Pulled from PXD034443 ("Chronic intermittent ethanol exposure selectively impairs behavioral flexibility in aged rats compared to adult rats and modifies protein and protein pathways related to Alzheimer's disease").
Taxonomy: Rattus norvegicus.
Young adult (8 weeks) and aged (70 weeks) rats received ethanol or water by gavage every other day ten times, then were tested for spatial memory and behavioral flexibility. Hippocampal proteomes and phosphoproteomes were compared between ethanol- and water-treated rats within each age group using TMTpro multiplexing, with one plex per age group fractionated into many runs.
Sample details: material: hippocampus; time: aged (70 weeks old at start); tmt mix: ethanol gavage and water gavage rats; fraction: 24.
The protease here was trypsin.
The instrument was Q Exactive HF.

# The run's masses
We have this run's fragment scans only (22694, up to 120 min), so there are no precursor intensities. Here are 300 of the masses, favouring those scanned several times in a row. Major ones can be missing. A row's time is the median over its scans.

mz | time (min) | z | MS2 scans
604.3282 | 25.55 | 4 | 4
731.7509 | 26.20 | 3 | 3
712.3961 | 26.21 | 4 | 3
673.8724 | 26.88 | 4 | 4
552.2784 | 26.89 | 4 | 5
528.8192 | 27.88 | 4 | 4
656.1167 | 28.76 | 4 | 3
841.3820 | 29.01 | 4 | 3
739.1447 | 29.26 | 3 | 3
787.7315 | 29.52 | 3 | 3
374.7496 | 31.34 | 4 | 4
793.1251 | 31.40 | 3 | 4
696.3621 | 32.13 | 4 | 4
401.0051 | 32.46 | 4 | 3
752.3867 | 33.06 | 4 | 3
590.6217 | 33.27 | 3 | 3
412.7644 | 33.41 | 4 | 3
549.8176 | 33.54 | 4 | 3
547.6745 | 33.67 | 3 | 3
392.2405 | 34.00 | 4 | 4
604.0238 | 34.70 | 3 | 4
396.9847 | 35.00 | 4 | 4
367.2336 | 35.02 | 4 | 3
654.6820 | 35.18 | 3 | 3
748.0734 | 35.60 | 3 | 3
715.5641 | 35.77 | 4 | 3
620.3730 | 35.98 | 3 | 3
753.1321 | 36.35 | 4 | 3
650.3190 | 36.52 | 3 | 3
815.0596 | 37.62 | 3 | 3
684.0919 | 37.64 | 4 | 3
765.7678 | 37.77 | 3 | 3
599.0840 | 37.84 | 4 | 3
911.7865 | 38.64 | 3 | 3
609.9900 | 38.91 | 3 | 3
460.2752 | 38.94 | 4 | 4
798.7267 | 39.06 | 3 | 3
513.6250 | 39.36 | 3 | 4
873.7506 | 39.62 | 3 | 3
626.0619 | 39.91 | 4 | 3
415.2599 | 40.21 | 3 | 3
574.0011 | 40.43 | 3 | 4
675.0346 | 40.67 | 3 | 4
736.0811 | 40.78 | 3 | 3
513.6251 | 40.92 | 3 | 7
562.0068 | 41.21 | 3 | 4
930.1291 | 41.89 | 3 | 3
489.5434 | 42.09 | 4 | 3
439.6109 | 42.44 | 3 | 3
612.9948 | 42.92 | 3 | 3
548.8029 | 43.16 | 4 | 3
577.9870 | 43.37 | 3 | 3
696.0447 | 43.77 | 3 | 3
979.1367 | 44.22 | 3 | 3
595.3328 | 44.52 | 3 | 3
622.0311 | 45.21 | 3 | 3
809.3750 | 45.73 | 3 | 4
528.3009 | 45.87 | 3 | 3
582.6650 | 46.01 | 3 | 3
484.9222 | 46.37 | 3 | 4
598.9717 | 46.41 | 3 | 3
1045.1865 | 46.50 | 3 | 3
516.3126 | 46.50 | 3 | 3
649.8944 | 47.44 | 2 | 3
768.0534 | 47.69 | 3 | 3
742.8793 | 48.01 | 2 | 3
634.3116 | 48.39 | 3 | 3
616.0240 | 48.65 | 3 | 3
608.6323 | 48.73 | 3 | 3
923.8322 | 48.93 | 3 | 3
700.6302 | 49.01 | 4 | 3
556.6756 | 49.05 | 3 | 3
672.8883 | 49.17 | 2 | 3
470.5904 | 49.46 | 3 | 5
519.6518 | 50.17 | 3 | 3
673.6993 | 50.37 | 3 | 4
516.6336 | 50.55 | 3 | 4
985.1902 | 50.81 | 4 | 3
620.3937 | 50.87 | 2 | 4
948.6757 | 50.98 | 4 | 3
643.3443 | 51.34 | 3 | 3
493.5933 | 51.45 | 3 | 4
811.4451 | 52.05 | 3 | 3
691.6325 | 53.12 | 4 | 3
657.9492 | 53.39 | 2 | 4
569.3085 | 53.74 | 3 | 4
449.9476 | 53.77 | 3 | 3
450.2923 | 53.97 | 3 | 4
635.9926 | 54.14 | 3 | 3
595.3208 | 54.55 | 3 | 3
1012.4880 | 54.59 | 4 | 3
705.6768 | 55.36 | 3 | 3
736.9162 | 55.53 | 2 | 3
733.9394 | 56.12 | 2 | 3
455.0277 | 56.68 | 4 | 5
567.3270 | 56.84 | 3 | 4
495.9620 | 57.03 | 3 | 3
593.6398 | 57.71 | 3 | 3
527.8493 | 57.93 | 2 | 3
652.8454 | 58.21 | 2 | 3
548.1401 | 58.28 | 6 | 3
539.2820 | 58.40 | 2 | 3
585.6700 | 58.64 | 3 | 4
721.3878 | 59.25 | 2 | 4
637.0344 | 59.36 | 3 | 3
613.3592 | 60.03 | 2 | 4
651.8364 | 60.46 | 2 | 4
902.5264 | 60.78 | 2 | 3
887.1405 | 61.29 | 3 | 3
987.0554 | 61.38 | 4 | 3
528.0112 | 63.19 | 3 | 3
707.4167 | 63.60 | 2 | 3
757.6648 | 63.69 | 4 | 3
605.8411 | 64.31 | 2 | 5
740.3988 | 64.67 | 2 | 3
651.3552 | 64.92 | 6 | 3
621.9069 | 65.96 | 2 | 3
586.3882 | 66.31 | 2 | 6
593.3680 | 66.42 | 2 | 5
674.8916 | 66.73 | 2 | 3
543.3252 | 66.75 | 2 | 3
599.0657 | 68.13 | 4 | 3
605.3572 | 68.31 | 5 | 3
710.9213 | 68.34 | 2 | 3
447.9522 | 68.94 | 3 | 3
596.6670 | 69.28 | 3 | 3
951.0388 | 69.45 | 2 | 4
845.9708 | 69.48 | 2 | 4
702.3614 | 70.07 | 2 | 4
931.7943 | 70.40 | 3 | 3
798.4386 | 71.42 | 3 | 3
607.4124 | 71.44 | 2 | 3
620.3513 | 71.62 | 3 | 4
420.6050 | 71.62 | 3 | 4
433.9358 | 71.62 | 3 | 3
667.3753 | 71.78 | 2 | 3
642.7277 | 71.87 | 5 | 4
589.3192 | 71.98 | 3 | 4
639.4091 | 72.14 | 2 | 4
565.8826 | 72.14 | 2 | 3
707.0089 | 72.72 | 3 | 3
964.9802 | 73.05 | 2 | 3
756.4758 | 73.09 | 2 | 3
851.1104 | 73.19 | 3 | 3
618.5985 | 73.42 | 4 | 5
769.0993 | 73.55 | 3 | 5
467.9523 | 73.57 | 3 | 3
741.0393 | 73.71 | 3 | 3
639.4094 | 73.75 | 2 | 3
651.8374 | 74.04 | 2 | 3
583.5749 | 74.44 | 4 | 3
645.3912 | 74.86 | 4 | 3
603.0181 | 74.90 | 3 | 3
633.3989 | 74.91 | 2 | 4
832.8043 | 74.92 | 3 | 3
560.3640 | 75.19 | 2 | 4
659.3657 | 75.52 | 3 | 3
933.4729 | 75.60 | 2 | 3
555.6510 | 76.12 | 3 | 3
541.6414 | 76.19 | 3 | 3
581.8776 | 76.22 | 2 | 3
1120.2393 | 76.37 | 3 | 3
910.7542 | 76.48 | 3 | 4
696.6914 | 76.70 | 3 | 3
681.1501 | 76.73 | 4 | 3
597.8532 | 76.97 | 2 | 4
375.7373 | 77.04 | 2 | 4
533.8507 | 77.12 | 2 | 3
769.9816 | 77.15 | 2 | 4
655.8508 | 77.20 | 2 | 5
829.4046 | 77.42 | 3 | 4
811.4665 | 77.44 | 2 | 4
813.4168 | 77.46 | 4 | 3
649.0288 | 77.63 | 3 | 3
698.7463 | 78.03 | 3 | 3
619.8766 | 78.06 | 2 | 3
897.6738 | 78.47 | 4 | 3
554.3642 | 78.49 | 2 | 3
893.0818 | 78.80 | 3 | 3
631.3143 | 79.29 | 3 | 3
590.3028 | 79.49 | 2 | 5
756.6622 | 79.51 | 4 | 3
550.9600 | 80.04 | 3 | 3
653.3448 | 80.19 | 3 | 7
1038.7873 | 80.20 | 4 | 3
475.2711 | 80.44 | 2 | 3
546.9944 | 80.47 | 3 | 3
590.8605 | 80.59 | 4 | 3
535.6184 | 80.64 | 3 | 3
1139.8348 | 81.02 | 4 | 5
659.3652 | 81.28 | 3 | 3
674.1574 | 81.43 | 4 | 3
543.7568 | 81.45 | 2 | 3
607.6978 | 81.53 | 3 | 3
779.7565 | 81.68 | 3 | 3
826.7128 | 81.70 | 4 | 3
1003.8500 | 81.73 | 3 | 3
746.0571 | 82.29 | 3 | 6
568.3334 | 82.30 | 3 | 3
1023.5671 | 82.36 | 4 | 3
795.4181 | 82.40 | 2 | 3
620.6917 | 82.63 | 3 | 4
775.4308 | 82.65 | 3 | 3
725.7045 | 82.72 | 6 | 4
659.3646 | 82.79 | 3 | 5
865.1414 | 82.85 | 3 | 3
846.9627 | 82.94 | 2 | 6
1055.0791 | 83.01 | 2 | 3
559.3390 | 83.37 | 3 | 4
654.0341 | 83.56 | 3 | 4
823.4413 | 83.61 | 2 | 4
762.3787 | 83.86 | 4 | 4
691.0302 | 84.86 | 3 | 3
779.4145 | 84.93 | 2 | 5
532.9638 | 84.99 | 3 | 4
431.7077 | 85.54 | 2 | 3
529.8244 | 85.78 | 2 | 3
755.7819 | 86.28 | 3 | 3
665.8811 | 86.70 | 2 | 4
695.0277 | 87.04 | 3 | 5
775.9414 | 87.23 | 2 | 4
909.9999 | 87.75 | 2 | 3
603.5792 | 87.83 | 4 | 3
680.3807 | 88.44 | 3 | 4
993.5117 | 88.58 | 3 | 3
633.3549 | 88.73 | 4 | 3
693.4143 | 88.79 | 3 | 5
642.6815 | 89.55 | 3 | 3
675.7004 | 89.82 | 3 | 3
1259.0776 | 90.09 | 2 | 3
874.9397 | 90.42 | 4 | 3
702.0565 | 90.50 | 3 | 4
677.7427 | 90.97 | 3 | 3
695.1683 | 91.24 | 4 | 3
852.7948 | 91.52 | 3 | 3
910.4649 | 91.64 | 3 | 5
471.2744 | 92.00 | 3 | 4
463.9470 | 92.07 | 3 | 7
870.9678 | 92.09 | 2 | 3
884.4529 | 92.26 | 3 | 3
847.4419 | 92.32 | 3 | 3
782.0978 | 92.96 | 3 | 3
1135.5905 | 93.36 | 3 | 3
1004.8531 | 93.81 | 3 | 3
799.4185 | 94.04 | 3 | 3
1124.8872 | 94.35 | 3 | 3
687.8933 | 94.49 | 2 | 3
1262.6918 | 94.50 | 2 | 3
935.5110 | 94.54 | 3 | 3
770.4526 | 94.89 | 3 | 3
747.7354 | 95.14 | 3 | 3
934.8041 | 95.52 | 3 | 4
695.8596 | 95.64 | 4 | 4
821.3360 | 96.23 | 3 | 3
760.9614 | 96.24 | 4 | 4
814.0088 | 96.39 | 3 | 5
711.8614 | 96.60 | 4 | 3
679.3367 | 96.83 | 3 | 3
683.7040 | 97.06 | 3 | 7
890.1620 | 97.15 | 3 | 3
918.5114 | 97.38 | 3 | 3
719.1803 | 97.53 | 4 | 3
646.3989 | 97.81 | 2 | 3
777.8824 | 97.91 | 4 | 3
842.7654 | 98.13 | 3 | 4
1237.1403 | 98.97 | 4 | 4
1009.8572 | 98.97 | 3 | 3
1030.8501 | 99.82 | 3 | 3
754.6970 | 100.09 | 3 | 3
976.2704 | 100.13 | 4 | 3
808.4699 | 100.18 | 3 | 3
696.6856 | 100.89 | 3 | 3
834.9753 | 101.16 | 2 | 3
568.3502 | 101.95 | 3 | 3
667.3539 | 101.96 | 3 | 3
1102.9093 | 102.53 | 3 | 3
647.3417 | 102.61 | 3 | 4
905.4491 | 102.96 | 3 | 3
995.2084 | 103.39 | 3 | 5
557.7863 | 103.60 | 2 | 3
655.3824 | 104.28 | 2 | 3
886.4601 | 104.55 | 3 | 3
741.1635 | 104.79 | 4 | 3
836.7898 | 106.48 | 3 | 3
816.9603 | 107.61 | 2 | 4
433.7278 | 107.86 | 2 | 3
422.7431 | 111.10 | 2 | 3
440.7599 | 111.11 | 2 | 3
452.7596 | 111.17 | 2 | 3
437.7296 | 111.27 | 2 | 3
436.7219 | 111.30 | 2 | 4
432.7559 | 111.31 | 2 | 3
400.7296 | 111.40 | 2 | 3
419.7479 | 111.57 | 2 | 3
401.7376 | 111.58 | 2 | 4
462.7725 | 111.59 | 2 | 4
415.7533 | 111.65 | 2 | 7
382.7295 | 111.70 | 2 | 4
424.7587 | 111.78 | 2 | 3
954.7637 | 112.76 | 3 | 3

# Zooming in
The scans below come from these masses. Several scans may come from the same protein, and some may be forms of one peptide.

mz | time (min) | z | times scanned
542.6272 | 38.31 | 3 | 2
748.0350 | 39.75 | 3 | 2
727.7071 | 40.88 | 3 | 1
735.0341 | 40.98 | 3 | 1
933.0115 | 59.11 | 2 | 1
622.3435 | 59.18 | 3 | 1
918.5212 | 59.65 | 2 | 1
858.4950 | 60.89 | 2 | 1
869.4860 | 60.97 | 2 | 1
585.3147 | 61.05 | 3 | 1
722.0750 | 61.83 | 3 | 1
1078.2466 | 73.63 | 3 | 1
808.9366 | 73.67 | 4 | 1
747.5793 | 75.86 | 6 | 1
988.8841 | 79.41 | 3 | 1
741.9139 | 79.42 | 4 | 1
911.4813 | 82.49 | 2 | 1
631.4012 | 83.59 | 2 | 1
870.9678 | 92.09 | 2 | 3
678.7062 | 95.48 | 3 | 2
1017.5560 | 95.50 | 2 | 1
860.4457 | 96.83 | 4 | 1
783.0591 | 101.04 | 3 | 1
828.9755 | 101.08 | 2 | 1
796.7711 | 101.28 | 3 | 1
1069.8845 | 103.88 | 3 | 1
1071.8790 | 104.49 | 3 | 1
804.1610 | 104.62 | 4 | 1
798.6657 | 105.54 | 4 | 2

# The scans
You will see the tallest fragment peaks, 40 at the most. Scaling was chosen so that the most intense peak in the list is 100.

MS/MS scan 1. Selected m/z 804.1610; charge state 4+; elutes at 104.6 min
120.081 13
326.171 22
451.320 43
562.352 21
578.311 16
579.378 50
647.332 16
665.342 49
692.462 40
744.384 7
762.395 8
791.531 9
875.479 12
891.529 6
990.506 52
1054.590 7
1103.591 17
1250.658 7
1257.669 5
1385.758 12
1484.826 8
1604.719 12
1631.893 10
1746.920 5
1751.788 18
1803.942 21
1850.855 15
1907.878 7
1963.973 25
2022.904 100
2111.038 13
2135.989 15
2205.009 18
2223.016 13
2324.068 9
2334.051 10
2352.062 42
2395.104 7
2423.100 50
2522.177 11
Annotated peaks: 2022.904 -> b16, 990.506 -> b7, 579.378 -> y2, 2423.100 -> b20, 665.342 -> b4, 451.320 -> y1, 2352.062 -> b19, 692.462 -> y3, 1963.973 -> y15, 326.171 -> internal-PID, 1803.942 -> y14, 562.352 -> y2-NH3, 2205.009 -> b18-H2O, 1751.788 -> b13, 1103.591 -> b8, 578.311 -> b3, 647.332 -> b4-H2O, 2135.989 -> b17, 1850.855 -> b14, 2223.016 -> b18, 120.081 -> immonium F, 2111.038 -> y16, 875.479 -> b6, 1604.719 -> b12, 2522.177 -> b21, 2334.051 -> b19-H2O, 2324.068 -> a19, 791.531 -> y4, 762.395 -> b5, 2395.104 -> a20, 1907.878 -> b15, 744.384 -> b5-H2O, 1250.658 -> b9, 1746.920 -> y13
Interpretation: [+304.2071]-ASDSPIDLFC[+57.0215]GDFVGDISEAVIQK[+304.2071] plus a sodium ion in place of a proton (+21.982 Da), site not determined
Certainty: highly likely, 90%
Next best: none
Source protein: Guanine deaminase (Gda, Q9WTT6)

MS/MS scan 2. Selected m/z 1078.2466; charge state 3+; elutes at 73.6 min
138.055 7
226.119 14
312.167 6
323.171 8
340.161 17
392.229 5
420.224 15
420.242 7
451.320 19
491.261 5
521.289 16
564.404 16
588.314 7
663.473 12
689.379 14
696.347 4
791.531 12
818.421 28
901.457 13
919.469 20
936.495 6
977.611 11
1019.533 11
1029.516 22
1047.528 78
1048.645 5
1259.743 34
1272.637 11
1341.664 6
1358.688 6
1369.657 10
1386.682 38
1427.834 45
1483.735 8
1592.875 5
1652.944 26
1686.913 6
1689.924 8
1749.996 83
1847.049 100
Annotated peaks: 1847.049 -> y14, 1749.996 -> y13, 1047.528 -> b7, 1427.834 -> y10, 1386.682 -> b10, 1259.743 -> y8, 818.421 -> b5, 1652.944 -> y12, 1029.516 -> b7-H2O, 919.469 -> b6, 451.320 -> y1, 340.161 -> internal-PQN, 521.289 -> b2, 564.404 -> y2, 420.224 -> internal-PPPQ, 689.379 -> b4, 226.119 -> internal-QP, 901.457 -> b6-H2O, 791.531 -> y4, 663.473 -> y3, 1272.637 -> b9, 977.611 -> y5, 1019.533 -> a7, 1369.657 -> b10-NH3, 1483.735 -> b11, 323.171 -> internal-PPQ, 420.242 -> b1, 588.314 -> internal-PPPQPA, 1358.688 -> a10, 491.261 -> internal-PPQPA, 1048.645 -> y6, 696.347 -> internal-PNAWQV
Interpretation: [+304.2071]-DTPAETQPQNPPPQPAPNAWQVIK[+304.2071]
Certainty: almost certain, 99%
Next best: none
Source protein: CLPTM1 regulator of GABA type A receptor forward trafficking (Clptm1, A0ABK0M049)

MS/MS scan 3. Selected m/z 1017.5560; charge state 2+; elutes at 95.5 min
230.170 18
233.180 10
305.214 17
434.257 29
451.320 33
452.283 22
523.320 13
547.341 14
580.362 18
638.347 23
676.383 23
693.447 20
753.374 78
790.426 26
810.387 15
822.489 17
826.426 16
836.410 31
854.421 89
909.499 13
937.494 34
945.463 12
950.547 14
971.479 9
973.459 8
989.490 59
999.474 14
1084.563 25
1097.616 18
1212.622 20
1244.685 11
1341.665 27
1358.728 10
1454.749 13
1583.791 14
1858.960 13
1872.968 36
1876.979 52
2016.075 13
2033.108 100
Annotated peaks: 937.494 -> b5, 451.320 -> y1, 434.257 -> b1, 1341.665 -> b8, 790.426 -> b4, 1084.563 -> b6, 676.383 -> b3, 693.447 -> y3, 1212.622 -> b7, 580.362 -> y2, 1097.616 -> y6, 822.489 -> y4, 305.214 -> whole tag, 950.547 -> y5, 1583.791 -> b10, 547.341 -> b2, 1454.749 -> b9, 909.499 -> a5, 1244.685 -> y7, 1358.728 -> y8
Interpretation: [+304.2071]-ELENFFQELEK[+304.2071]
Certainty: almost certain, 99%
Next best: none
Source protein: Calretinin (Calb2, P47728)

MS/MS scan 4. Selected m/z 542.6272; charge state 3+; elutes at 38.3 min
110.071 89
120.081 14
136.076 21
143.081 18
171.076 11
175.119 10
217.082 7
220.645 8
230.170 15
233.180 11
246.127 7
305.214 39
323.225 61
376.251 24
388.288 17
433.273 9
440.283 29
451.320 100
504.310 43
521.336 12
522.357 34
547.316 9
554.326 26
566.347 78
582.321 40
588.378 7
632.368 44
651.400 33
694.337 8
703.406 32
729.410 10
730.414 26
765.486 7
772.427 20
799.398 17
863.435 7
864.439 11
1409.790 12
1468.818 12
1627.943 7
Annotated peaks: 451.320 -> y1, 566.347 -> y2, 582.321 -> b2, 305.214 -> whole tag, 554.326 -> a2, 136.076 -> immonium Y, 729.410 -> y3
Interpretation: [+304.2071]-NYTDVYDK[+304.2071]
Certainty: highly likely, 95%
Next best: none
Source protein: Guanine deaminase (Gda, Q9WTT6)
Likely co-fragmented peptide: [+304.2071]-AQQAC[+57.0215]IEAK[+304.2071] (3+, m/z 542.98): 504.310 -> b2, 522.357 -> y2, 632.368 -> b3, 651.400 -> y3, 703.406 -> b4, 863.435 -> b5

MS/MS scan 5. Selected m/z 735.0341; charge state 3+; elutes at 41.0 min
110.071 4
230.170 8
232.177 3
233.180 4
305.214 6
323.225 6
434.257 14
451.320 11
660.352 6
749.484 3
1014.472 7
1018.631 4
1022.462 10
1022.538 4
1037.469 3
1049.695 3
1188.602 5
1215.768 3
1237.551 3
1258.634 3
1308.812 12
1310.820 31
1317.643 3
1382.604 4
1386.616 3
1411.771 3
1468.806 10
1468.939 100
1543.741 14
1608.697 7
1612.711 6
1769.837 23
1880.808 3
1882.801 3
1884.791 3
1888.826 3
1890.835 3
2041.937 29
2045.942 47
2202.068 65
Annotated peaks: 1769.837 -> y13, 434.257 -> b1, 1543.741 -> y11, 451.320 -> y1, 660.352 -> b3, 305.214 -> whole tag, 1188.602 -> y8, 1317.643 -> y9, 1237.551 -> b8
Interpretation: [+304.2071]-EPEPEEAETPSTEK[+304.2071] plus a sodium ion in place of a proton (+21.982 Da), site not determined
Certainty: about even, 40%
Next best: something else (about even, 60%)
Source protein: m7GpppX diphosphatase (Dcps, A0A8J8XPQ6), if the peptide is right

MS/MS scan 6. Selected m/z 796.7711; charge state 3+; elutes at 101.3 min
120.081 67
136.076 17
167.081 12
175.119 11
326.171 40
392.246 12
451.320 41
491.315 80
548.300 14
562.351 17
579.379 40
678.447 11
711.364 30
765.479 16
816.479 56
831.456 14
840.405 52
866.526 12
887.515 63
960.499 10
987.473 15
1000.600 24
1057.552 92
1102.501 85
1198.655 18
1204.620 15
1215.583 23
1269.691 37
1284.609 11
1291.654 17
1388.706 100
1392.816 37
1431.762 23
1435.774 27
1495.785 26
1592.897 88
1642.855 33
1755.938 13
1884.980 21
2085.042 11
Annotated peaks: 1388.706 -> y12, 1057.552 -> y9, 491.315 -> b2, 120.081 -> immonium F, 887.515 -> b6, 816.479 -> b5, 326.171 -> internal-PLD, 1000.600 -> b7, 1291.654 -> y11, 1204.620 -> y10, 831.456 -> y7, 392.246 -> b1, 175.119 -> y1, 960.499 -> y8
Interpretation: [+304.2071]-SVPLDALPSFPETLAEELR
Certainty: almost certain, 99%
Next best: none
Source protein: Huntingtin-associated protein 1 (Hap1, P54256)

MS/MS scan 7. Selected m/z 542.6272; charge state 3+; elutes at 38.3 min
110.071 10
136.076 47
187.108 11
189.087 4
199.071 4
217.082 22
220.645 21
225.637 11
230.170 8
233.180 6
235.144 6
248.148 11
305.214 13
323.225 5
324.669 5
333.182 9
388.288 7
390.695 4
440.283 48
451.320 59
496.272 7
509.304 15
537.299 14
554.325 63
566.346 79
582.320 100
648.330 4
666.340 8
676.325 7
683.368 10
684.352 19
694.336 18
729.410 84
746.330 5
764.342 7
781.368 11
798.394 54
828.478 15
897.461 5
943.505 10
The same precursor as scan 4 and at about the same time. Recurring here: scan 4's b2, y1, y2 and y3.
Annotated peaks: 582.320 -> b2, 729.410 -> y3, 566.346 -> y2, 554.325 -> a2, 451.320 -> y1, 798.394 -> b4, 136.076 -> immonium Y, 217.082 -> internal-TD, 828.478 -> y4, 305.214 -> whole tag, 781.368 -> b4-NH3, 943.505 -> y5, 683.368 -> b3, 666.340 -> b3-NH3, 897.461 -> b5, 189.087 -> internal-TD-CO, 199.071 -> internal-TD-H2O
Interpretation: [+304.2071]-NYTDVYDK[+304.2071]
Certainty: almost certain, 99%
Next best: none
Source protein: Guanine deaminase (Gda, Q9WTT6)

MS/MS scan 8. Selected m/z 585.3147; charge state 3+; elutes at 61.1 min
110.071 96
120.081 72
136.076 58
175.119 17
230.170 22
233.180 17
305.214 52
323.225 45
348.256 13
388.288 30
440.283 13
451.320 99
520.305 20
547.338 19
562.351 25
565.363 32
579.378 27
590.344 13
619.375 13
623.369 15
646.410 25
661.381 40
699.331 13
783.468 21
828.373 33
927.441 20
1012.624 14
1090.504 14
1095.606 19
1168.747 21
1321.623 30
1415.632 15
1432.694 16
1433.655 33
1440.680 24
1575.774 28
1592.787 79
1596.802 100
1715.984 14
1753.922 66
Annotated peaks: 451.320 -> y1, 1753.922 -> precursor, 136.076 -> immonium Y, 305.214 -> whole tag, 828.373 -> b4, 565.363 -> y3, 927.441 -> b5, 1090.504 -> b6, 699.331 -> b3
Interpretation: [+304.2071]-NIEEVYVGGK[+304.2071] + a calcium ion in place of two protons (+37.947 Da) (site open)
Certainty: highly likely, 90%
Next best: none
Source protein: Guanine deaminase (Gda, Q9WTT6)

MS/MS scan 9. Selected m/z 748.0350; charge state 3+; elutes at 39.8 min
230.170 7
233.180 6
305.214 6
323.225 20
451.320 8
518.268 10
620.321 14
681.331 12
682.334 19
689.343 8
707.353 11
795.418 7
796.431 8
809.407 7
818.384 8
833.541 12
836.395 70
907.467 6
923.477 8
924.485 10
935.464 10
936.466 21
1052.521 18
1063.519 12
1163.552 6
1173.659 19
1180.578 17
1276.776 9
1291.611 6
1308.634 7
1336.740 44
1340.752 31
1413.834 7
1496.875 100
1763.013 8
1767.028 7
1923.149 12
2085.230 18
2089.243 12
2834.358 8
Annotated peaks: 836.395 -> b5, 620.321 -> b3, 1063.519 -> b7, 681.331 -> y5, 707.353 -> b4, 518.268 -> y4, 935.464 -> b6, 689.343 -> b4-H2O, 818.384 -> b5-H2O, 907.467 -> a6, 305.214 -> whole tag
Interpretation: [+304.2071]-AEDSEVQQEQIYQQSR
Certainty: highly likely, 90%
Next best: none
Source protein: UPF0449 protein C19orf25 homolog (Q6AY72)

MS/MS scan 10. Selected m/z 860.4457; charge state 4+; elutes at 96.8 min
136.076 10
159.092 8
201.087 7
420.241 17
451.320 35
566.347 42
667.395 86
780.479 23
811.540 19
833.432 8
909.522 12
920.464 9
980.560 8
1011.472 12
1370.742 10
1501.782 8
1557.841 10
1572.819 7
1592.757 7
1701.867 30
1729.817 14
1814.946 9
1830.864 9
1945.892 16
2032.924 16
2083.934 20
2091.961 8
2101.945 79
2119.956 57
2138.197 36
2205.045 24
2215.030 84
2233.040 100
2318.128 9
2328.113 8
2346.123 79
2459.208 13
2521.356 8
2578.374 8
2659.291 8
Annotated peaks: 2233.040 -> b18, 667.395 -> y3, 2215.030 -> b18-H2O, 2101.945 -> b17-H2O, 2346.123 -> b19, 2119.956 -> b17, 566.347 -> y2, 451.320 -> y1, 2205.045 -> a18, 780.479 -> y4, 420.241 -> b1, 2032.924 -> b16, 1945.892 -> b15, 1729.817 -> b13, 2459.208 -> b20, 909.522 -> y5, 1011.472 -> b7, 136.076 -> immonium Y, 2318.128 -> a19, 1830.864 -> b14, 833.432 -> b6-H2O, 2091.961 -> a17, 980.560 -> y6, 2659.291 -> b22, 2328.113 -> b19-H2O, 1592.757 -> b12, 201.087 -> internal-AE
Interpretation: [+304.2071]-N[+0.9840]GTTTAC[+57.0215]YFGTIHTDSSLILAEITDK[+304.2071]
Certainty: almost certain, 99%
Next best: none
Source protein: Guanine deaminase (Gda, Q9WTT6)

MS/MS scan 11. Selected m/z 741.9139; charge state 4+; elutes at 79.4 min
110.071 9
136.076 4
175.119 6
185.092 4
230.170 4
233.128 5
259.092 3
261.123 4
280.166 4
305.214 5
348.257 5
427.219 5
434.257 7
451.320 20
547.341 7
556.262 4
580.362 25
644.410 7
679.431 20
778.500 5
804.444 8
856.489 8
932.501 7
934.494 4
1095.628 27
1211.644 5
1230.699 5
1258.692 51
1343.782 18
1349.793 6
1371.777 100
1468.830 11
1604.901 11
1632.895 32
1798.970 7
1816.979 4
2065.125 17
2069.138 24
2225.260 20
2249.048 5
Annotated peaks: 1371.777 -> b6, 1258.692 -> b5, 1095.628 -> b4, 580.362 -> y2, 451.320 -> y1, 679.431 -> y3, 1343.782 -> a6, 1468.830 -> b7, 427.219 -> internal-PSIE, 305.214 -> whole tag, 1230.699 -> a5, 778.500 -> y4, 233.128 -> internal-PY-CO, 261.123 -> internal-PY, 185.092 -> internal-PS, 136.076 -> immonium Y, 556.262 -> internal-PSIEE, 259.092 -> internal-EE
Interpretation: [+304.2071]-NK[+304.2071]EDYIPYPSIEEVVEK[+304.2071]
Certainty: almost certain, 99%
Next best: none
Source protein: RAP1 GTPase activating protein 2 (Rap1gap2, A0A8I6AMZ1)

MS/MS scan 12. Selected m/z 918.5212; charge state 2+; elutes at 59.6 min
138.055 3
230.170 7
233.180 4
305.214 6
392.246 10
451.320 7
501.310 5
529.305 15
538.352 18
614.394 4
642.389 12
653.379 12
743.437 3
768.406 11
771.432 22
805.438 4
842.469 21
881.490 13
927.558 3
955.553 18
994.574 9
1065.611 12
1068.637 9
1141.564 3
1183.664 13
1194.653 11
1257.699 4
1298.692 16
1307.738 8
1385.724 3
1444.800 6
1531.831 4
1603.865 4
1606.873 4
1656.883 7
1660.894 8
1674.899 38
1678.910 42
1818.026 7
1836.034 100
Annotated peaks: 1836.034 -> precursor, 771.432 -> b4, 842.469 -> b5, 955.553 -> b6, 538.352 -> y2, 1298.692 -> b9, 529.305 -> b2, 1183.664 -> b8, 881.490 -> y5, 653.379 -> y3, 1065.611 -> y7, 642.389 -> b3, 768.406 -> y4, 1194.653 -> y8, 392.246 -> b1, 1068.637 -> b7, 994.574 -> y6, 1307.738 -> y9, 451.320 -> y1, 1444.800 -> y10, 305.214 -> whole tag, 501.310 -> a2, 614.394 -> a3, 927.558 -> a6, 743.437 -> a4, 1385.724 -> b10
Interpretation: [+304.2071]-SHLEALLDDSK[+304.2071]
Certainty: almost certain, 99%
Next best: none
Source protein: Ubiquitin thioesterase OTUB1 (Otub1, B2RYG6)

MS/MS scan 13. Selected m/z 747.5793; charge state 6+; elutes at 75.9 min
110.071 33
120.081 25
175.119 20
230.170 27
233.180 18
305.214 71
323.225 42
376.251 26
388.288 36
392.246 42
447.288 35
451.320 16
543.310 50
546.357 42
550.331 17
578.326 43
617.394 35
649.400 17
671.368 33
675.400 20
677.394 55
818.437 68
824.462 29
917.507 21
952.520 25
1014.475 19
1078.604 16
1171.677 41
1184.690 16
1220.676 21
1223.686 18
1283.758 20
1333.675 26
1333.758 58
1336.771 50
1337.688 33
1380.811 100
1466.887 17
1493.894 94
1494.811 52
Annotated peaks: none
Interpretation: none found

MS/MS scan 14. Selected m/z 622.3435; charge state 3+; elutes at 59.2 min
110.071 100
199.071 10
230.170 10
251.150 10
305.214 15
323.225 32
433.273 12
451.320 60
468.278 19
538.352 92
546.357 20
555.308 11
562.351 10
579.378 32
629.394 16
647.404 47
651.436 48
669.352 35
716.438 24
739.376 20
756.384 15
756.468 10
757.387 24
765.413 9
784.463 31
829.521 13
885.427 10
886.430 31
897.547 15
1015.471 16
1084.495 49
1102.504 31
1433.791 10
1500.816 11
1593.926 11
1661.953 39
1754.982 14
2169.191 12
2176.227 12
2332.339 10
Annotated peaks: 538.352 -> y2, 451.320 -> y1, 651.436 -> y3, 669.352 -> b3, 468.278 -> b1, 756.384 -> b4, 305.214 -> whole tag, 555.308 -> b2, 885.427 -> b5
Interpretation: [+304.2071]-YSNSEESLLSK[+304.2071]
Certainty: almost certain, 99%
Next best: none
Source protein: Phosphatidylinositol 4-kinase alpha (Pi4ka, O08662)

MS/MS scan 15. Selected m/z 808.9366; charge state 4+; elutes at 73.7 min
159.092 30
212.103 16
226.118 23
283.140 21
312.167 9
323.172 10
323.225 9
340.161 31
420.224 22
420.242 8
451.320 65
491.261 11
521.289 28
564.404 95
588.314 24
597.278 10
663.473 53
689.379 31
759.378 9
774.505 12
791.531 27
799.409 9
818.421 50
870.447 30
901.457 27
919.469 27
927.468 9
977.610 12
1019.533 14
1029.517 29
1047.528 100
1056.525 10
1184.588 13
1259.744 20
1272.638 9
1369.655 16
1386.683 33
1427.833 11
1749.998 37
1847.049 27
Same neutral mass as scan 2, in a different charge state and at about the same time. Shared peaks include scan 2's y2, y3, y4, y5, y8, y10, y13 and y14.
Annotated peaks: 1047.528 -> b7, 564.404 -> y2, 451.320 -> y1, 663.473 -> y3, 818.421 -> b5, 1749.998 -> y13, 1386.683 -> b10, 689.379 -> b4, 340.161 -> internal-PQN, 159.092 -> immonium W, 1029.517 -> b7-H2O, 521.289 -> b2, 901.457 -> b6-H2O, 791.531 -> y4, 1847.049 -> y14, 919.469 -> b6, 588.314 -> internal-PPPQPA, 226.118 -> internal-QP, 420.224 -> internal-PPPQ, 283.140 -> internal-APN, 1259.744 -> y8, 1369.655 -> b10-NH3, 212.103 -> internal-NP, 1019.533 -> a7, 977.610 -> y5, 774.505 -> y4-NH3, 491.261 -> internal-PPQPA, 1427.833 -> y10, 323.172 -> internal-PPQ, 597.278 -> internal-PNAWQ, 1272.638 -> b9, 420.242 -> b1
Interpretation: [+304.2071]-DTPAETQPQNPPPQPAPNAWQVIK[+304.2071]
Certainty: almost certain, 99%
Next best: none
Source protein: CLPTM1 regulator of GABA type A receptor forward trafficking (Clptm1, A0ABK0M049)

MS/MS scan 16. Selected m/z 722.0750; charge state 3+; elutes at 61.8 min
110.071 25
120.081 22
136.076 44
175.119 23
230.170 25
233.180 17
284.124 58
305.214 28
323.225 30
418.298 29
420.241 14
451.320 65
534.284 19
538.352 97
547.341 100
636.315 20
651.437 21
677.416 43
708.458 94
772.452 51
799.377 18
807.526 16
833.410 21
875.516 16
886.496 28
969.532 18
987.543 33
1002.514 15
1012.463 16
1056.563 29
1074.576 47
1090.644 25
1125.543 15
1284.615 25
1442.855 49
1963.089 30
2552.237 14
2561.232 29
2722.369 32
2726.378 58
Annotated peaks: 547.341 -> b2, 538.352 -> y2, 708.458 -> y4, 451.320 -> y1, 284.124 -> internal-PAD, 772.452 -> b4, 1074.576 -> b7, 987.543 -> b6, 418.298 -> b1, 1056.563 -> b7-H2O, 886.496 -> b5, 305.214 -> whole tag, 1090.644 -> y8, 651.437 -> y3, 969.532 -> b6-H2O, 807.526 -> y5
Interpretation: [+304.2071]-IEPQNTSPADVGISK[+304.2071]
Certainty: almost certain, 99%
Next best: none
Source protein: Erbin (Erbin, A0A8I6AE43)

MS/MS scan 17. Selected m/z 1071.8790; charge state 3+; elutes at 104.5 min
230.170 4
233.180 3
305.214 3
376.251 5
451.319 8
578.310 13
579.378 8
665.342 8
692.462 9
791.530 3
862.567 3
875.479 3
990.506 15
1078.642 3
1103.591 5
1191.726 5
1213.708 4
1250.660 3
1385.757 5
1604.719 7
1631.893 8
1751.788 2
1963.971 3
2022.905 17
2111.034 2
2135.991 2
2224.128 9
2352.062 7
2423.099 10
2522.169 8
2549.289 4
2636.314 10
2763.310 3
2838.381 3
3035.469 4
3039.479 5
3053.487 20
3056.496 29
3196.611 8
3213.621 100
Same neutral mass as scan 1, in a different charge state and at about the same time. Recurring here: scan 1's b20, b21, y1, y2, y3, y4, y15 and y16.
Annotated peaks: 3213.621 -> precursor, 2022.905 -> b16, 990.506 -> b7, 578.310 -> b3, 2423.099 -> b20, 2636.314 -> y21, 692.462 -> y3, 2224.128 -> y17, 2522.169 -> b21, 665.342 -> b4, 451.319 -> y1, 579.378 -> y2, 2352.062 -> b19, 1604.719 -> b12, 1103.591 -> b8, 376.251 -> b1, 1191.726 -> y8, 2549.289 -> y20, 875.479 -> b6, 2763.310 -> b23, 862.567 -> y5, 791.530 -> y4, 305.214 -> whole tag, 1963.971 -> y15, 1250.660 -> b9, 2838.381 -> y23, 1078.642 -> y7, 2111.034 -> y16, 2135.991 -> b17, 1751.788 -> b13
Interpretation: [+304.2071]-ASDSPIDLFC[+57.0215]GDFVGDISEAVIQK[+304.2071] + a sodium ion in place of a proton (+21.982 Da) (site open)
Certainty: highly likely, 90%
Next best: none
Source protein: Guanine deaminase (Gda, Q9WTT6)

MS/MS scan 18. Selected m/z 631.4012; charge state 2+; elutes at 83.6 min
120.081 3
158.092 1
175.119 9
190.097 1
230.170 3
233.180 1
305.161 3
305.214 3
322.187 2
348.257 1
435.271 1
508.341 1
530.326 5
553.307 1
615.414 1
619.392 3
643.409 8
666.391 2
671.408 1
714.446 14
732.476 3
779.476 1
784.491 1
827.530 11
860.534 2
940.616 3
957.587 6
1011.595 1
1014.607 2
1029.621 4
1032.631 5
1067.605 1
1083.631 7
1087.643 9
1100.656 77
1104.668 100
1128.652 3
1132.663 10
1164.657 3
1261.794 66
Annotated peaks: 1261.794 -> precursor, 714.446 -> b4, 827.530 -> b5, 175.119 -> y1, 643.409 -> b3, 530.326 -> b2, 940.616 -> b6, 305.161 -> y2-NH3, 305.214 -> whole tag, 732.476 -> y6, 120.081 -> immonium F, 619.392 -> y5, 322.187 -> y2, 860.534 -> y7, 158.092 -> y1-NH3, 435.271 -> y3, 615.414 -> a3
Interpretation: [+304.2071]-PQLALIFR
Certainty: almost certain, 99%
Next best: none
Source protein: a variant or close relative of Guanine deaminase (Gda, Q9WTT6)

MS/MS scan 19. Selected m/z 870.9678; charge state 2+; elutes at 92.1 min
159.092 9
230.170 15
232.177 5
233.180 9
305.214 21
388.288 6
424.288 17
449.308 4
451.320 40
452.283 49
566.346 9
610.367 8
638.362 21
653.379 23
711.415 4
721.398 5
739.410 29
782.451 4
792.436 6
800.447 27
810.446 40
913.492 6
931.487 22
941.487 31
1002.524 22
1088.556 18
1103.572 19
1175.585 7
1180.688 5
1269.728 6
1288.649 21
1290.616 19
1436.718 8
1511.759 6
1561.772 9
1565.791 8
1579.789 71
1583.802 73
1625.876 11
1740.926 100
Annotated peaks: 1740.926 -> precursor, 452.283 -> b1, 451.320 -> y1, 810.446 -> b4, 941.487 -> b5, 739.410 -> b3, 800.447 -> y4, 653.379 -> y3, 931.487 -> y5, 1002.524 -> y6, 305.214 -> whole tag, 638.362 -> b2, 1103.572 -> y7, 1290.616 -> b8, 1088.556 -> b6, 424.288 -> a1, 566.346 -> y2, 159.092 -> immonium W, 610.367 -> a2, 1175.585 -> b7, 792.436 -> b4-H2O, 913.492 -> a5, 721.398 -> b3-H2O, 782.451 -> a4, 711.415 -> a3
Interpretation: [+304.2071]-FWTAMFSDK[+304.2071]
Certainty: almost certain, 99%
Next best: none
Source protein: Phosphatidylinositol 4-kinase alpha (Pi4ka, O08662)

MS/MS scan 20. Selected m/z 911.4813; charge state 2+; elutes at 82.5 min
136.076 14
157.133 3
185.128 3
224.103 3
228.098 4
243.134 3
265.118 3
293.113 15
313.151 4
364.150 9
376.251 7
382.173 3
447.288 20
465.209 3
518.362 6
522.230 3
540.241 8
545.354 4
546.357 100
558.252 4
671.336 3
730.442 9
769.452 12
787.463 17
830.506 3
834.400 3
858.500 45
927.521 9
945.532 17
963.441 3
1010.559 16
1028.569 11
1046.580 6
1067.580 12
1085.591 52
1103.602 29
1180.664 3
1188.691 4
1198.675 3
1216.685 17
Annotated peaks: none
Interpretation: unknown

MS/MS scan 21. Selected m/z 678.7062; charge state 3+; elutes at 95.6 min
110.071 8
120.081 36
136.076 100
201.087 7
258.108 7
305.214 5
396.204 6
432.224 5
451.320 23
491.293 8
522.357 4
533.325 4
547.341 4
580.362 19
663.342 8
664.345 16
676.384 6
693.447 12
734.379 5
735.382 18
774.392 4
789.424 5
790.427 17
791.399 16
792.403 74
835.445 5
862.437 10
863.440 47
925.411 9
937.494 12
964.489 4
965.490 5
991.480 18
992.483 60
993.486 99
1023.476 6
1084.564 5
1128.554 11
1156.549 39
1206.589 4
Same neutral mass as scan 3, at another charge and at about the same time. The peaks in common include scan 3's b2, b3, b4, b5, b6, y1, y2 and y3.
Annotated peaks: 120.081 -> immonium F, 451.320 -> y1, 580.362 -> y2, 735.382 -> y9-H2O++, 790.427 -> b4, 937.494 -> b5, 693.447 -> y3, 676.384 -> b3, 305.214 -> whole tag, 1084.564 -> b6, 547.341 -> b2
Interpretation: [+304.2071]-ELENFFQELEK[+304.2071]
Certainty: almost certain, 99%
Next best: none
Source protein: Calretinin (Calb2, P47728)

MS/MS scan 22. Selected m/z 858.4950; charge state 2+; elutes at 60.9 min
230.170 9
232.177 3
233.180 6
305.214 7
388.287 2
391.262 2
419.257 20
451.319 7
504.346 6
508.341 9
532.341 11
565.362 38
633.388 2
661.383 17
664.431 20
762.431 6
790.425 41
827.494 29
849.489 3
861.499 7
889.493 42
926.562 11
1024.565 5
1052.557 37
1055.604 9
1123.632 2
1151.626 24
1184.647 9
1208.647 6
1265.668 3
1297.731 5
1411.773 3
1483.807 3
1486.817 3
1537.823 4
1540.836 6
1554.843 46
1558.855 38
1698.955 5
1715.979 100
Compared with scan 8, this peptide measures about 37.95 Da lighter. Shared peaks include scan 8's y1 and y3. Shifted by that mass: scan 8's b3 to 661.383, b4 to 790.425, b5 to 889.493, b6 to 1052.557.
Annotated peaks: 1715.979 -> precursor, 889.493 -> b5, 790.425 -> b4, 565.362 -> y3, 1052.557 -> b6, 827.494 -> y5, 1151.626 -> b7, 664.431 -> y4, 419.257 -> b1, 661.383 -> b3, 926.562 -> y6, 532.341 -> b2, 1055.604 -> y7, 508.341 -> y2, 1184.647 -> y8, 305.214 -> whole tag, 861.499 -> a5, 451.319 -> y1, 762.431 -> a4, 504.346 -> a2, 1208.647 -> b8, 1024.565 -> a6, 1297.731 -> y9, 1265.668 -> b9, 849.489 -> precursor-H2O++, 633.388 -> a3, 1123.632 -> a7, 391.262 -> a1
Interpretation: [+304.2071]-NIEEVYVGGK[+304.2071]
Certainty: almost certain, 99%
Next best: none
Source protein: Guanine deaminase (Gda, Q9WTT6)

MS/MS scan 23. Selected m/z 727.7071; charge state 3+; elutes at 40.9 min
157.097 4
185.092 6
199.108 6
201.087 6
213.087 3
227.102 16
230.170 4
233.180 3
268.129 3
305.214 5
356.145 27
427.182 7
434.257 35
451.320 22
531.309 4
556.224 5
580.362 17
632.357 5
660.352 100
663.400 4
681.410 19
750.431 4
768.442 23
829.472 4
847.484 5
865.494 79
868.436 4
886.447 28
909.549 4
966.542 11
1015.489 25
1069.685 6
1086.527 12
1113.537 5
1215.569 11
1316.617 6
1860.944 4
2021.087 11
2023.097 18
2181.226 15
Annotated peaks: 660.352 -> b3, 865.494 -> y5, 434.257 -> b1, 886.447 -> b5, 356.145 -> internal-EPE, 1015.489 -> b6, 768.442 -> y4, 451.320 -> y1, 681.410 -> y3, 580.362 -> y2, 227.102 -> internal-PE, 1086.527 -> b7, 966.542 -> y6, 1215.569 -> b8, 427.182 -> internal-PEEA, 199.108 -> internal-TP, 185.092 -> internal-PS, 1316.617 -> b9, 201.087 -> internal-EA, 632.357 -> a3, 847.484 -> y5-H2O, 556.224 -> internal-PEEAE, 305.214 -> whole tag, 868.436 -> b5-H2O, 531.309 -> b2, 157.097 -> internal-PS-CO, 750.431 -> y4-H2O, 663.400 -> y3-H2O
Interpretation: [+304.2071]-EPEPEEAETPSTEK[+304.2071]
Certainty: almost certain, 99%
Next best: none
Source protein: m7GpppX diphosphatase (Dcps, A0A8J8XPQ6)

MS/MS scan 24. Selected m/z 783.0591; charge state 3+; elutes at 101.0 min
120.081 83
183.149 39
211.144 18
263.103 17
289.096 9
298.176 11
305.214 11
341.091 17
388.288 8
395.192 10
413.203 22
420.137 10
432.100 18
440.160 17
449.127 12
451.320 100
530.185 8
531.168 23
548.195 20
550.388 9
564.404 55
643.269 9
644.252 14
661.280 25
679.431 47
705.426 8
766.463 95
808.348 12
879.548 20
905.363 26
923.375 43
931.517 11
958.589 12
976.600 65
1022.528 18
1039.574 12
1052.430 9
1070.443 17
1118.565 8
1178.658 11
Annotated peaks: 451.320 -> y1, 766.463 -> y4, 120.081 -> immonium F, 976.600 -> y6, 564.404 -> y2, 679.431 -> y3, 923.375 -> b7, 183.149 -> internal-PL-CO, 905.363 -> b7-H2O, 661.280 -> b5, 531.168 -> b4-NH3, 413.203 -> internal-SDPL, 879.548 -> y5, 548.195 -> b4, 211.144 -> internal-PL, 432.100 -> b3-NH3, 263.103 -> internal-FD, 1070.443 -> b8, 644.252 -> b5-NH3, 958.589 -> y6-H2O, 449.127 -> b3, 808.348 -> b6, 305.214 -> whole tag, 298.176 -> internal-PLS, 1178.658 -> y8, 420.137 -> internal-C[+57.0215]C[+57.0215]V, 289.096 -> b2, 643.269 -> b5-H2O, 1052.430 -> b8-H2O, 530.185 -> b4-H2O
Interpretation: QC[+57.0215]C[+57.0215]VLFDFVSDPLSDLK[+304.2071]
Certainty: almost certain, 99%
Next best: none
Source protein: Serine/threonine-protein phosphatase 2A 56 kDa regulatory subunit (Ppp2r5d, A0A8I6A6K6)

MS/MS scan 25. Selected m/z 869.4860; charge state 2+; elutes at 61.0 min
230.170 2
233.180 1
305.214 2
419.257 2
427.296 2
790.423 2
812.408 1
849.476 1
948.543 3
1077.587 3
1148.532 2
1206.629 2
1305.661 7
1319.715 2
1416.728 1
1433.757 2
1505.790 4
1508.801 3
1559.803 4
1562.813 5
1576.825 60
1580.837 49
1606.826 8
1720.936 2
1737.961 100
Annotated peaks: none
Interpretation: unidentified

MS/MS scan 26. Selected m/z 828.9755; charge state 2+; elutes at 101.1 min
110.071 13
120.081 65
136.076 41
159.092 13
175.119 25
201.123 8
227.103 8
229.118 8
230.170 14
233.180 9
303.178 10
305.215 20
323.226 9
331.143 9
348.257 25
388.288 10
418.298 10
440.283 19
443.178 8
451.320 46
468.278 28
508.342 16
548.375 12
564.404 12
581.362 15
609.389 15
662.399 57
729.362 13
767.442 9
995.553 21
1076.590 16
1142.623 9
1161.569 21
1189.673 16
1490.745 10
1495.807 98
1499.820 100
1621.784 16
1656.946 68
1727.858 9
Annotated peaks: 1656.946 -> precursor, 120.081 -> immonium F, 662.399 -> y5, 136.076 -> immonium Y, 468.278 -> b1, 175.119 -> y1, 995.553 -> b5, 305.215 -> whole tag, 440.283 -> a1, 1076.590 -> y8, 1189.673 -> y9, 581.362 -> b2, 159.092 -> immonium W, 303.178 -> y2, 767.442 -> b3, 1142.623 -> b6
Interpretation: [+304.2071]-YIWIDFLVQR
Certainty: almost certain, 99%
Next best: none
Source protein: Phosphatidylinositol 4-kinase alpha (Pi4ka, O08662)

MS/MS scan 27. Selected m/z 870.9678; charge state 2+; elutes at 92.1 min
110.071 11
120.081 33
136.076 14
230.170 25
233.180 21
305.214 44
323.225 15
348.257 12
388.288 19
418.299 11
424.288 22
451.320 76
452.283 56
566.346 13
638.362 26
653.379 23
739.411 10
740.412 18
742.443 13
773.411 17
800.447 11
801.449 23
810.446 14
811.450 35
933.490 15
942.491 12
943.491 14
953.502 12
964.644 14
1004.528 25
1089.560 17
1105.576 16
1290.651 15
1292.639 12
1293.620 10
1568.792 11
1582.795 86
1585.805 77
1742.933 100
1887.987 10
Same precursor as scan 19 and at about the same time. Shared peaks include scan 19's b1, b2, b3, b4, y1, y2, y3 and y4.
Annotated peaks: 451.320 -> y1, 452.283 -> b1, 305.214 -> whole tag, 120.081 -> immonium F, 638.362 -> b2, 653.379 -> y3, 424.288 -> a1, 810.446 -> b4, 566.346 -> y2, 800.447 -> y4, 739.411 -> b3
Interpretation: [+304.2071]-FWTAMFSDK[+304.2071]
Certainty: almost certain, 99%
Next best: none
Source protein: Phosphatidylinositol 4-kinase alpha (Pi4ka, O08662)

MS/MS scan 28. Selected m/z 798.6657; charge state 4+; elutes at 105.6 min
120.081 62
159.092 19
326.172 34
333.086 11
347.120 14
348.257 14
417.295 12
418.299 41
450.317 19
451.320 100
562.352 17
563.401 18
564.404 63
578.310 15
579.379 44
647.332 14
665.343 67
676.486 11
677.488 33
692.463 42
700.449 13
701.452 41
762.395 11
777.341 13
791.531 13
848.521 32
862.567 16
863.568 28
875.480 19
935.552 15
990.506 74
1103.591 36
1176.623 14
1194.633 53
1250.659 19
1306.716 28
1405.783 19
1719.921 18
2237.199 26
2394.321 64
Against scan 1, this peptide measures about 21.98 Da lighter. The peaks in common include scan 1's b6, b7, b8, b9, y1, y2, y3 and y4.
Annotated peaks: 451.320 -> y1, 990.506 -> b7, 665.343 -> b4, 120.081 -> immonium F, 579.379 -> y2, 692.463 -> y3, 1103.591 -> b8, 326.172 -> internal-PID, 1250.659 -> b9, 875.480 -> b6, 562.352 -> y2-NH3, 862.567 -> y5, 578.310 -> b3, 647.332 -> b4-H2O, 348.257 -> a1, 791.531 -> y4, 333.086 -> internal-C[+57.0215]GD, 762.395 -> b5
Interpretation: [+304.2071]-ASDSPIDLFC[+57.0215]GDFVGDISEAVIQK[+304.2071]
Certainty: almost certain, 99%
Next best: none
Source protein: Guanine deaminase (Gda, Q9WTT6)

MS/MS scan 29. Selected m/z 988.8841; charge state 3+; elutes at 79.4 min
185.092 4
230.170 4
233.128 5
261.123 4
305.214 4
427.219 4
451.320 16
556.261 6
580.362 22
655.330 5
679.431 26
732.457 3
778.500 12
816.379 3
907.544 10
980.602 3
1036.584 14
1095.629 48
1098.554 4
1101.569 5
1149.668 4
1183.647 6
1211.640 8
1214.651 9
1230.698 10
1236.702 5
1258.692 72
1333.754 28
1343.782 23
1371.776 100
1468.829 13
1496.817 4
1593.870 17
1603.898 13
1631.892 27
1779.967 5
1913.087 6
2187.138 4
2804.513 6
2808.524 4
The same neutral mass as scan 11, at another charge and at about the same time. Recurring here: scan 11's b4, b5, b6, b7, y1, y2, y3 and y4.
Annotated peaks: 1371.776 -> b6, 1258.692 -> b5, 1095.629 -> b4, 1333.754 -> y9, 1631.892 -> b8, 679.431 -> y3, 1343.782 -> a6, 580.362 -> y2, 1593.870 -> y11, 451.320 -> y1, 1036.584 -> y6, 1468.829 -> b7, 1603.898 -> a8, 778.500 -> y4, 907.544 -> y5, 1230.698 -> a5, 556.261 -> internal-PSIEE, 655.330 -> internal-PSIEEV, 1236.702 -> y8, 233.128 -> internal-PY-CO, 427.219 -> internal-PSIE, 1496.817 -> y10, 305.214 -> whole tag, 261.123 -> internal-PY, 1149.668 -> y7, 2187.138 -> b13, 185.092 -> internal-PS, 980.602 -> b3
Interpretation: [+304.2071]-NK[+304.2071]EDYIPYPSIEEVVEK[+304.2071]
Certainty: almost certain, 99%
Next best: none
Source protein: RAP1 GTPase activating protein 2 (Rap1gap2, A0A8I6AMZ1)

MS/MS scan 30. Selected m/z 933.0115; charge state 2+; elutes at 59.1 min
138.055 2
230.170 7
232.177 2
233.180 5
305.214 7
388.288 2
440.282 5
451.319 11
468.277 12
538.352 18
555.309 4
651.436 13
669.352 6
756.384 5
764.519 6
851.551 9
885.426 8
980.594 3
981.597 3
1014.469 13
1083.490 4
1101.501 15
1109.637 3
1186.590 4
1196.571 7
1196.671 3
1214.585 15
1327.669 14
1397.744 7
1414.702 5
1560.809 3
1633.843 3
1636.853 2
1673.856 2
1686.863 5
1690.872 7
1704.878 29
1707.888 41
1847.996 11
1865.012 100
The same neutral mass as scan 14, at another charge and at about the same time. Recurring here: that scan's b1, b2, b3, b4, b5, y1, y2 and y3.
Annotated peaks: 1865.012 -> precursor, 538.352 -> y2, 1101.501 -> b7, 1214.585 -> b8, 1327.669 -> b9, 1014.469 -> b6, 651.436 -> y3, 468.277 -> b1, 451.319 -> y1, 851.551 -> y5, 885.426 -> b5, 305.214 -> whole tag, 1397.744 -> y10, 1196.571 -> b8-H2O, 764.519 -> y4, 669.352 -> b3, 440.282 -> a1, 1414.702 -> b10, 756.384 -> b4, 555.309 -> b2, 1083.490 -> b7-H2O, 1186.590 -> a8, 1196.671 -> y8, 1109.637 -> y7, 981.597 -> y6 M+1, 980.594 -> y6
Interpretation: [+304.2071]-YSNSEESLLSK[+304.2071]
Certainty: almost certain, 99%
Next best: none
Source protein: Phosphatidylinositol 4-kinase alpha (Pi4ka, O08662)

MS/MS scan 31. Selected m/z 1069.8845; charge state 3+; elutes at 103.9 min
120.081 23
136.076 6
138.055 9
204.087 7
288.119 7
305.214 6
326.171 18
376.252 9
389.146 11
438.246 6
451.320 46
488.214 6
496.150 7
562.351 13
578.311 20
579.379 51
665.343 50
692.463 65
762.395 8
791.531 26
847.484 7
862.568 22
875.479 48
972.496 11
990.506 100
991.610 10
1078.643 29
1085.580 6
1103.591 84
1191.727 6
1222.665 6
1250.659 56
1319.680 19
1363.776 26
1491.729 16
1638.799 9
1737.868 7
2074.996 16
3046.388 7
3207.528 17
Annotated peaks: none
Interpretation: no confident match

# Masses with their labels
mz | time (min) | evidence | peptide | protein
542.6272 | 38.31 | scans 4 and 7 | [+304.2071]-NYTDVYDK[+304.2071] | Gda
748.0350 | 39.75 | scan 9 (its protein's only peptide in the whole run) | [+304.2071]-AEDSEVQQEQIYQQSR | UPF0449 protein C19orf25 homolog (Q6AY72) (rests on one peptide)
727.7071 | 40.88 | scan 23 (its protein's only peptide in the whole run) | [+304.2071]-EPEPEEAETPSTEK[+304.2071] | Dcps (rests on one peptide)
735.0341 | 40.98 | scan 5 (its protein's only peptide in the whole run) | [+304.2071]-EPEPEEAETPSTEK[+304.2071] and a sodium ion in place of a proton (+21.982 Da), position not fixed by the fragments (only a guess) | Dcps, if the peptide is right (rests on one peptide)
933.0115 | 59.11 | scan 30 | [+304.2071]-YSNSEESLLSK[+304.2071] | Pi4ka
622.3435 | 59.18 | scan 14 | [+304.2071]-YSNSEESLLSK[+304.2071] | Pi4ka
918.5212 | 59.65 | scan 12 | [+304.2071]-SHLEALLDDSK[+304.2071] | Otub1
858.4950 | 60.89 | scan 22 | [+304.2071]-NIEEVYVGGK[+304.2071] | Gda
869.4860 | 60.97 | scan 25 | unassigned | -
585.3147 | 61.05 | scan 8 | [+304.2071]-NIEEVYVGGK[+304.2071], carrying a calcium ion in place of two protons (+37.947 Da) at an undetermined site | Gda
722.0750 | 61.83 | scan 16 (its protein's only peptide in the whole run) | [+304.2071]-IEPQNTSPADVGISK[+304.2071] | Erbin (rests on one peptide)
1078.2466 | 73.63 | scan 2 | [+304.2071]-DTPAETQPQNPPPQPAPNAWQVIK[+304.2071] | Clptm1
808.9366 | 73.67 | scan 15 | [+304.2071]-DTPAETQPQNPPPQPAPNAWQVIK[+304.2071] | Clptm1
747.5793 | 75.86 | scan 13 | unassigned | -
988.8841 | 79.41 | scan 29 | [+304.2071]-NK[+304.2071]EDYIPYPSIEEVVEK[+304.2071] | Rap1gap2
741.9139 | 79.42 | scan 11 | [+304.2071]-NK[+304.2071]EDYIPYPSIEEVVEK[+304.2071] | Rap1gap2
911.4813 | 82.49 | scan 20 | unassigned | -
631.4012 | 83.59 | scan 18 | [+304.2071]-PQLALIFR | a variant or close relative of Gda
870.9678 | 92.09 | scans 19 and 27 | [+304.2071]-FWTAMFSDK[+304.2071] | Pi4ka
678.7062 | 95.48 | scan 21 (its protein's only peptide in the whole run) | [+304.2071]-ELENFFQELEK[+304.2071] | Calb2 (rests on one peptide)
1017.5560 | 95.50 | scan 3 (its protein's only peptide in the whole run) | [+304.2071]-ELENFFQELEK[+304.2071] | Calb2 (rests on one peptide)
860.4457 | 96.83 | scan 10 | [+304.2071]-N[+0.9840]GTTTAC[+57.0215]YFGTIHTDSSLILAEITDK[+304.2071] | Gda
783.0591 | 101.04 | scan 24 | QC[+57.0215]C[+57.0215]VLFDFVSDPLSDLK[+304.2071] | Ppp2r5d
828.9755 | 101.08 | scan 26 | [+304.2071]-YIWIDFLVQR | Pi4ka
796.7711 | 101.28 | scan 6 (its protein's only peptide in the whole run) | [+304.2071]-SVPLDALPSFPETLAEELR | Hap1 (rests on one peptide)
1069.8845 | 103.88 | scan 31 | unassigned | -
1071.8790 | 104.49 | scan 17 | [+304.2071]-ASDSPIDLFC[+57.0215]GDFVGDISEAVIQK[+304.2071] plus a sodium ion in place of a proton (+21.982 Da), site not determined | Gda
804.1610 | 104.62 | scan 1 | [+304.2071]-ASDSPIDLFC[+57.0215]GDFVGDISEAVIQK[+304.2071] with a sodium ion in place of a proton (+21.982 Da) (unlocalised) | Gda
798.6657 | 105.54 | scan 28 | [+304.2071]-ASDSPIDLFC[+57.0215]GDFVGDISEAVIQK[+304.2071] | Gda

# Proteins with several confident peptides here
- Scans 1, 4, 7, 8, 10, 17, 18, 22 and 28: 5 peptides of Guanine deaminase (Gda, Q9WTT6) or of its close relatives.
- Scans 14, 19, 26, 27 and 30: 3 peptides of Phosphatidylinositol 4-kinase alpha (Pi4ka, O08662). These scans cover residues 191-201, 1290-1299 and 1404-1412 of its 2096 residues.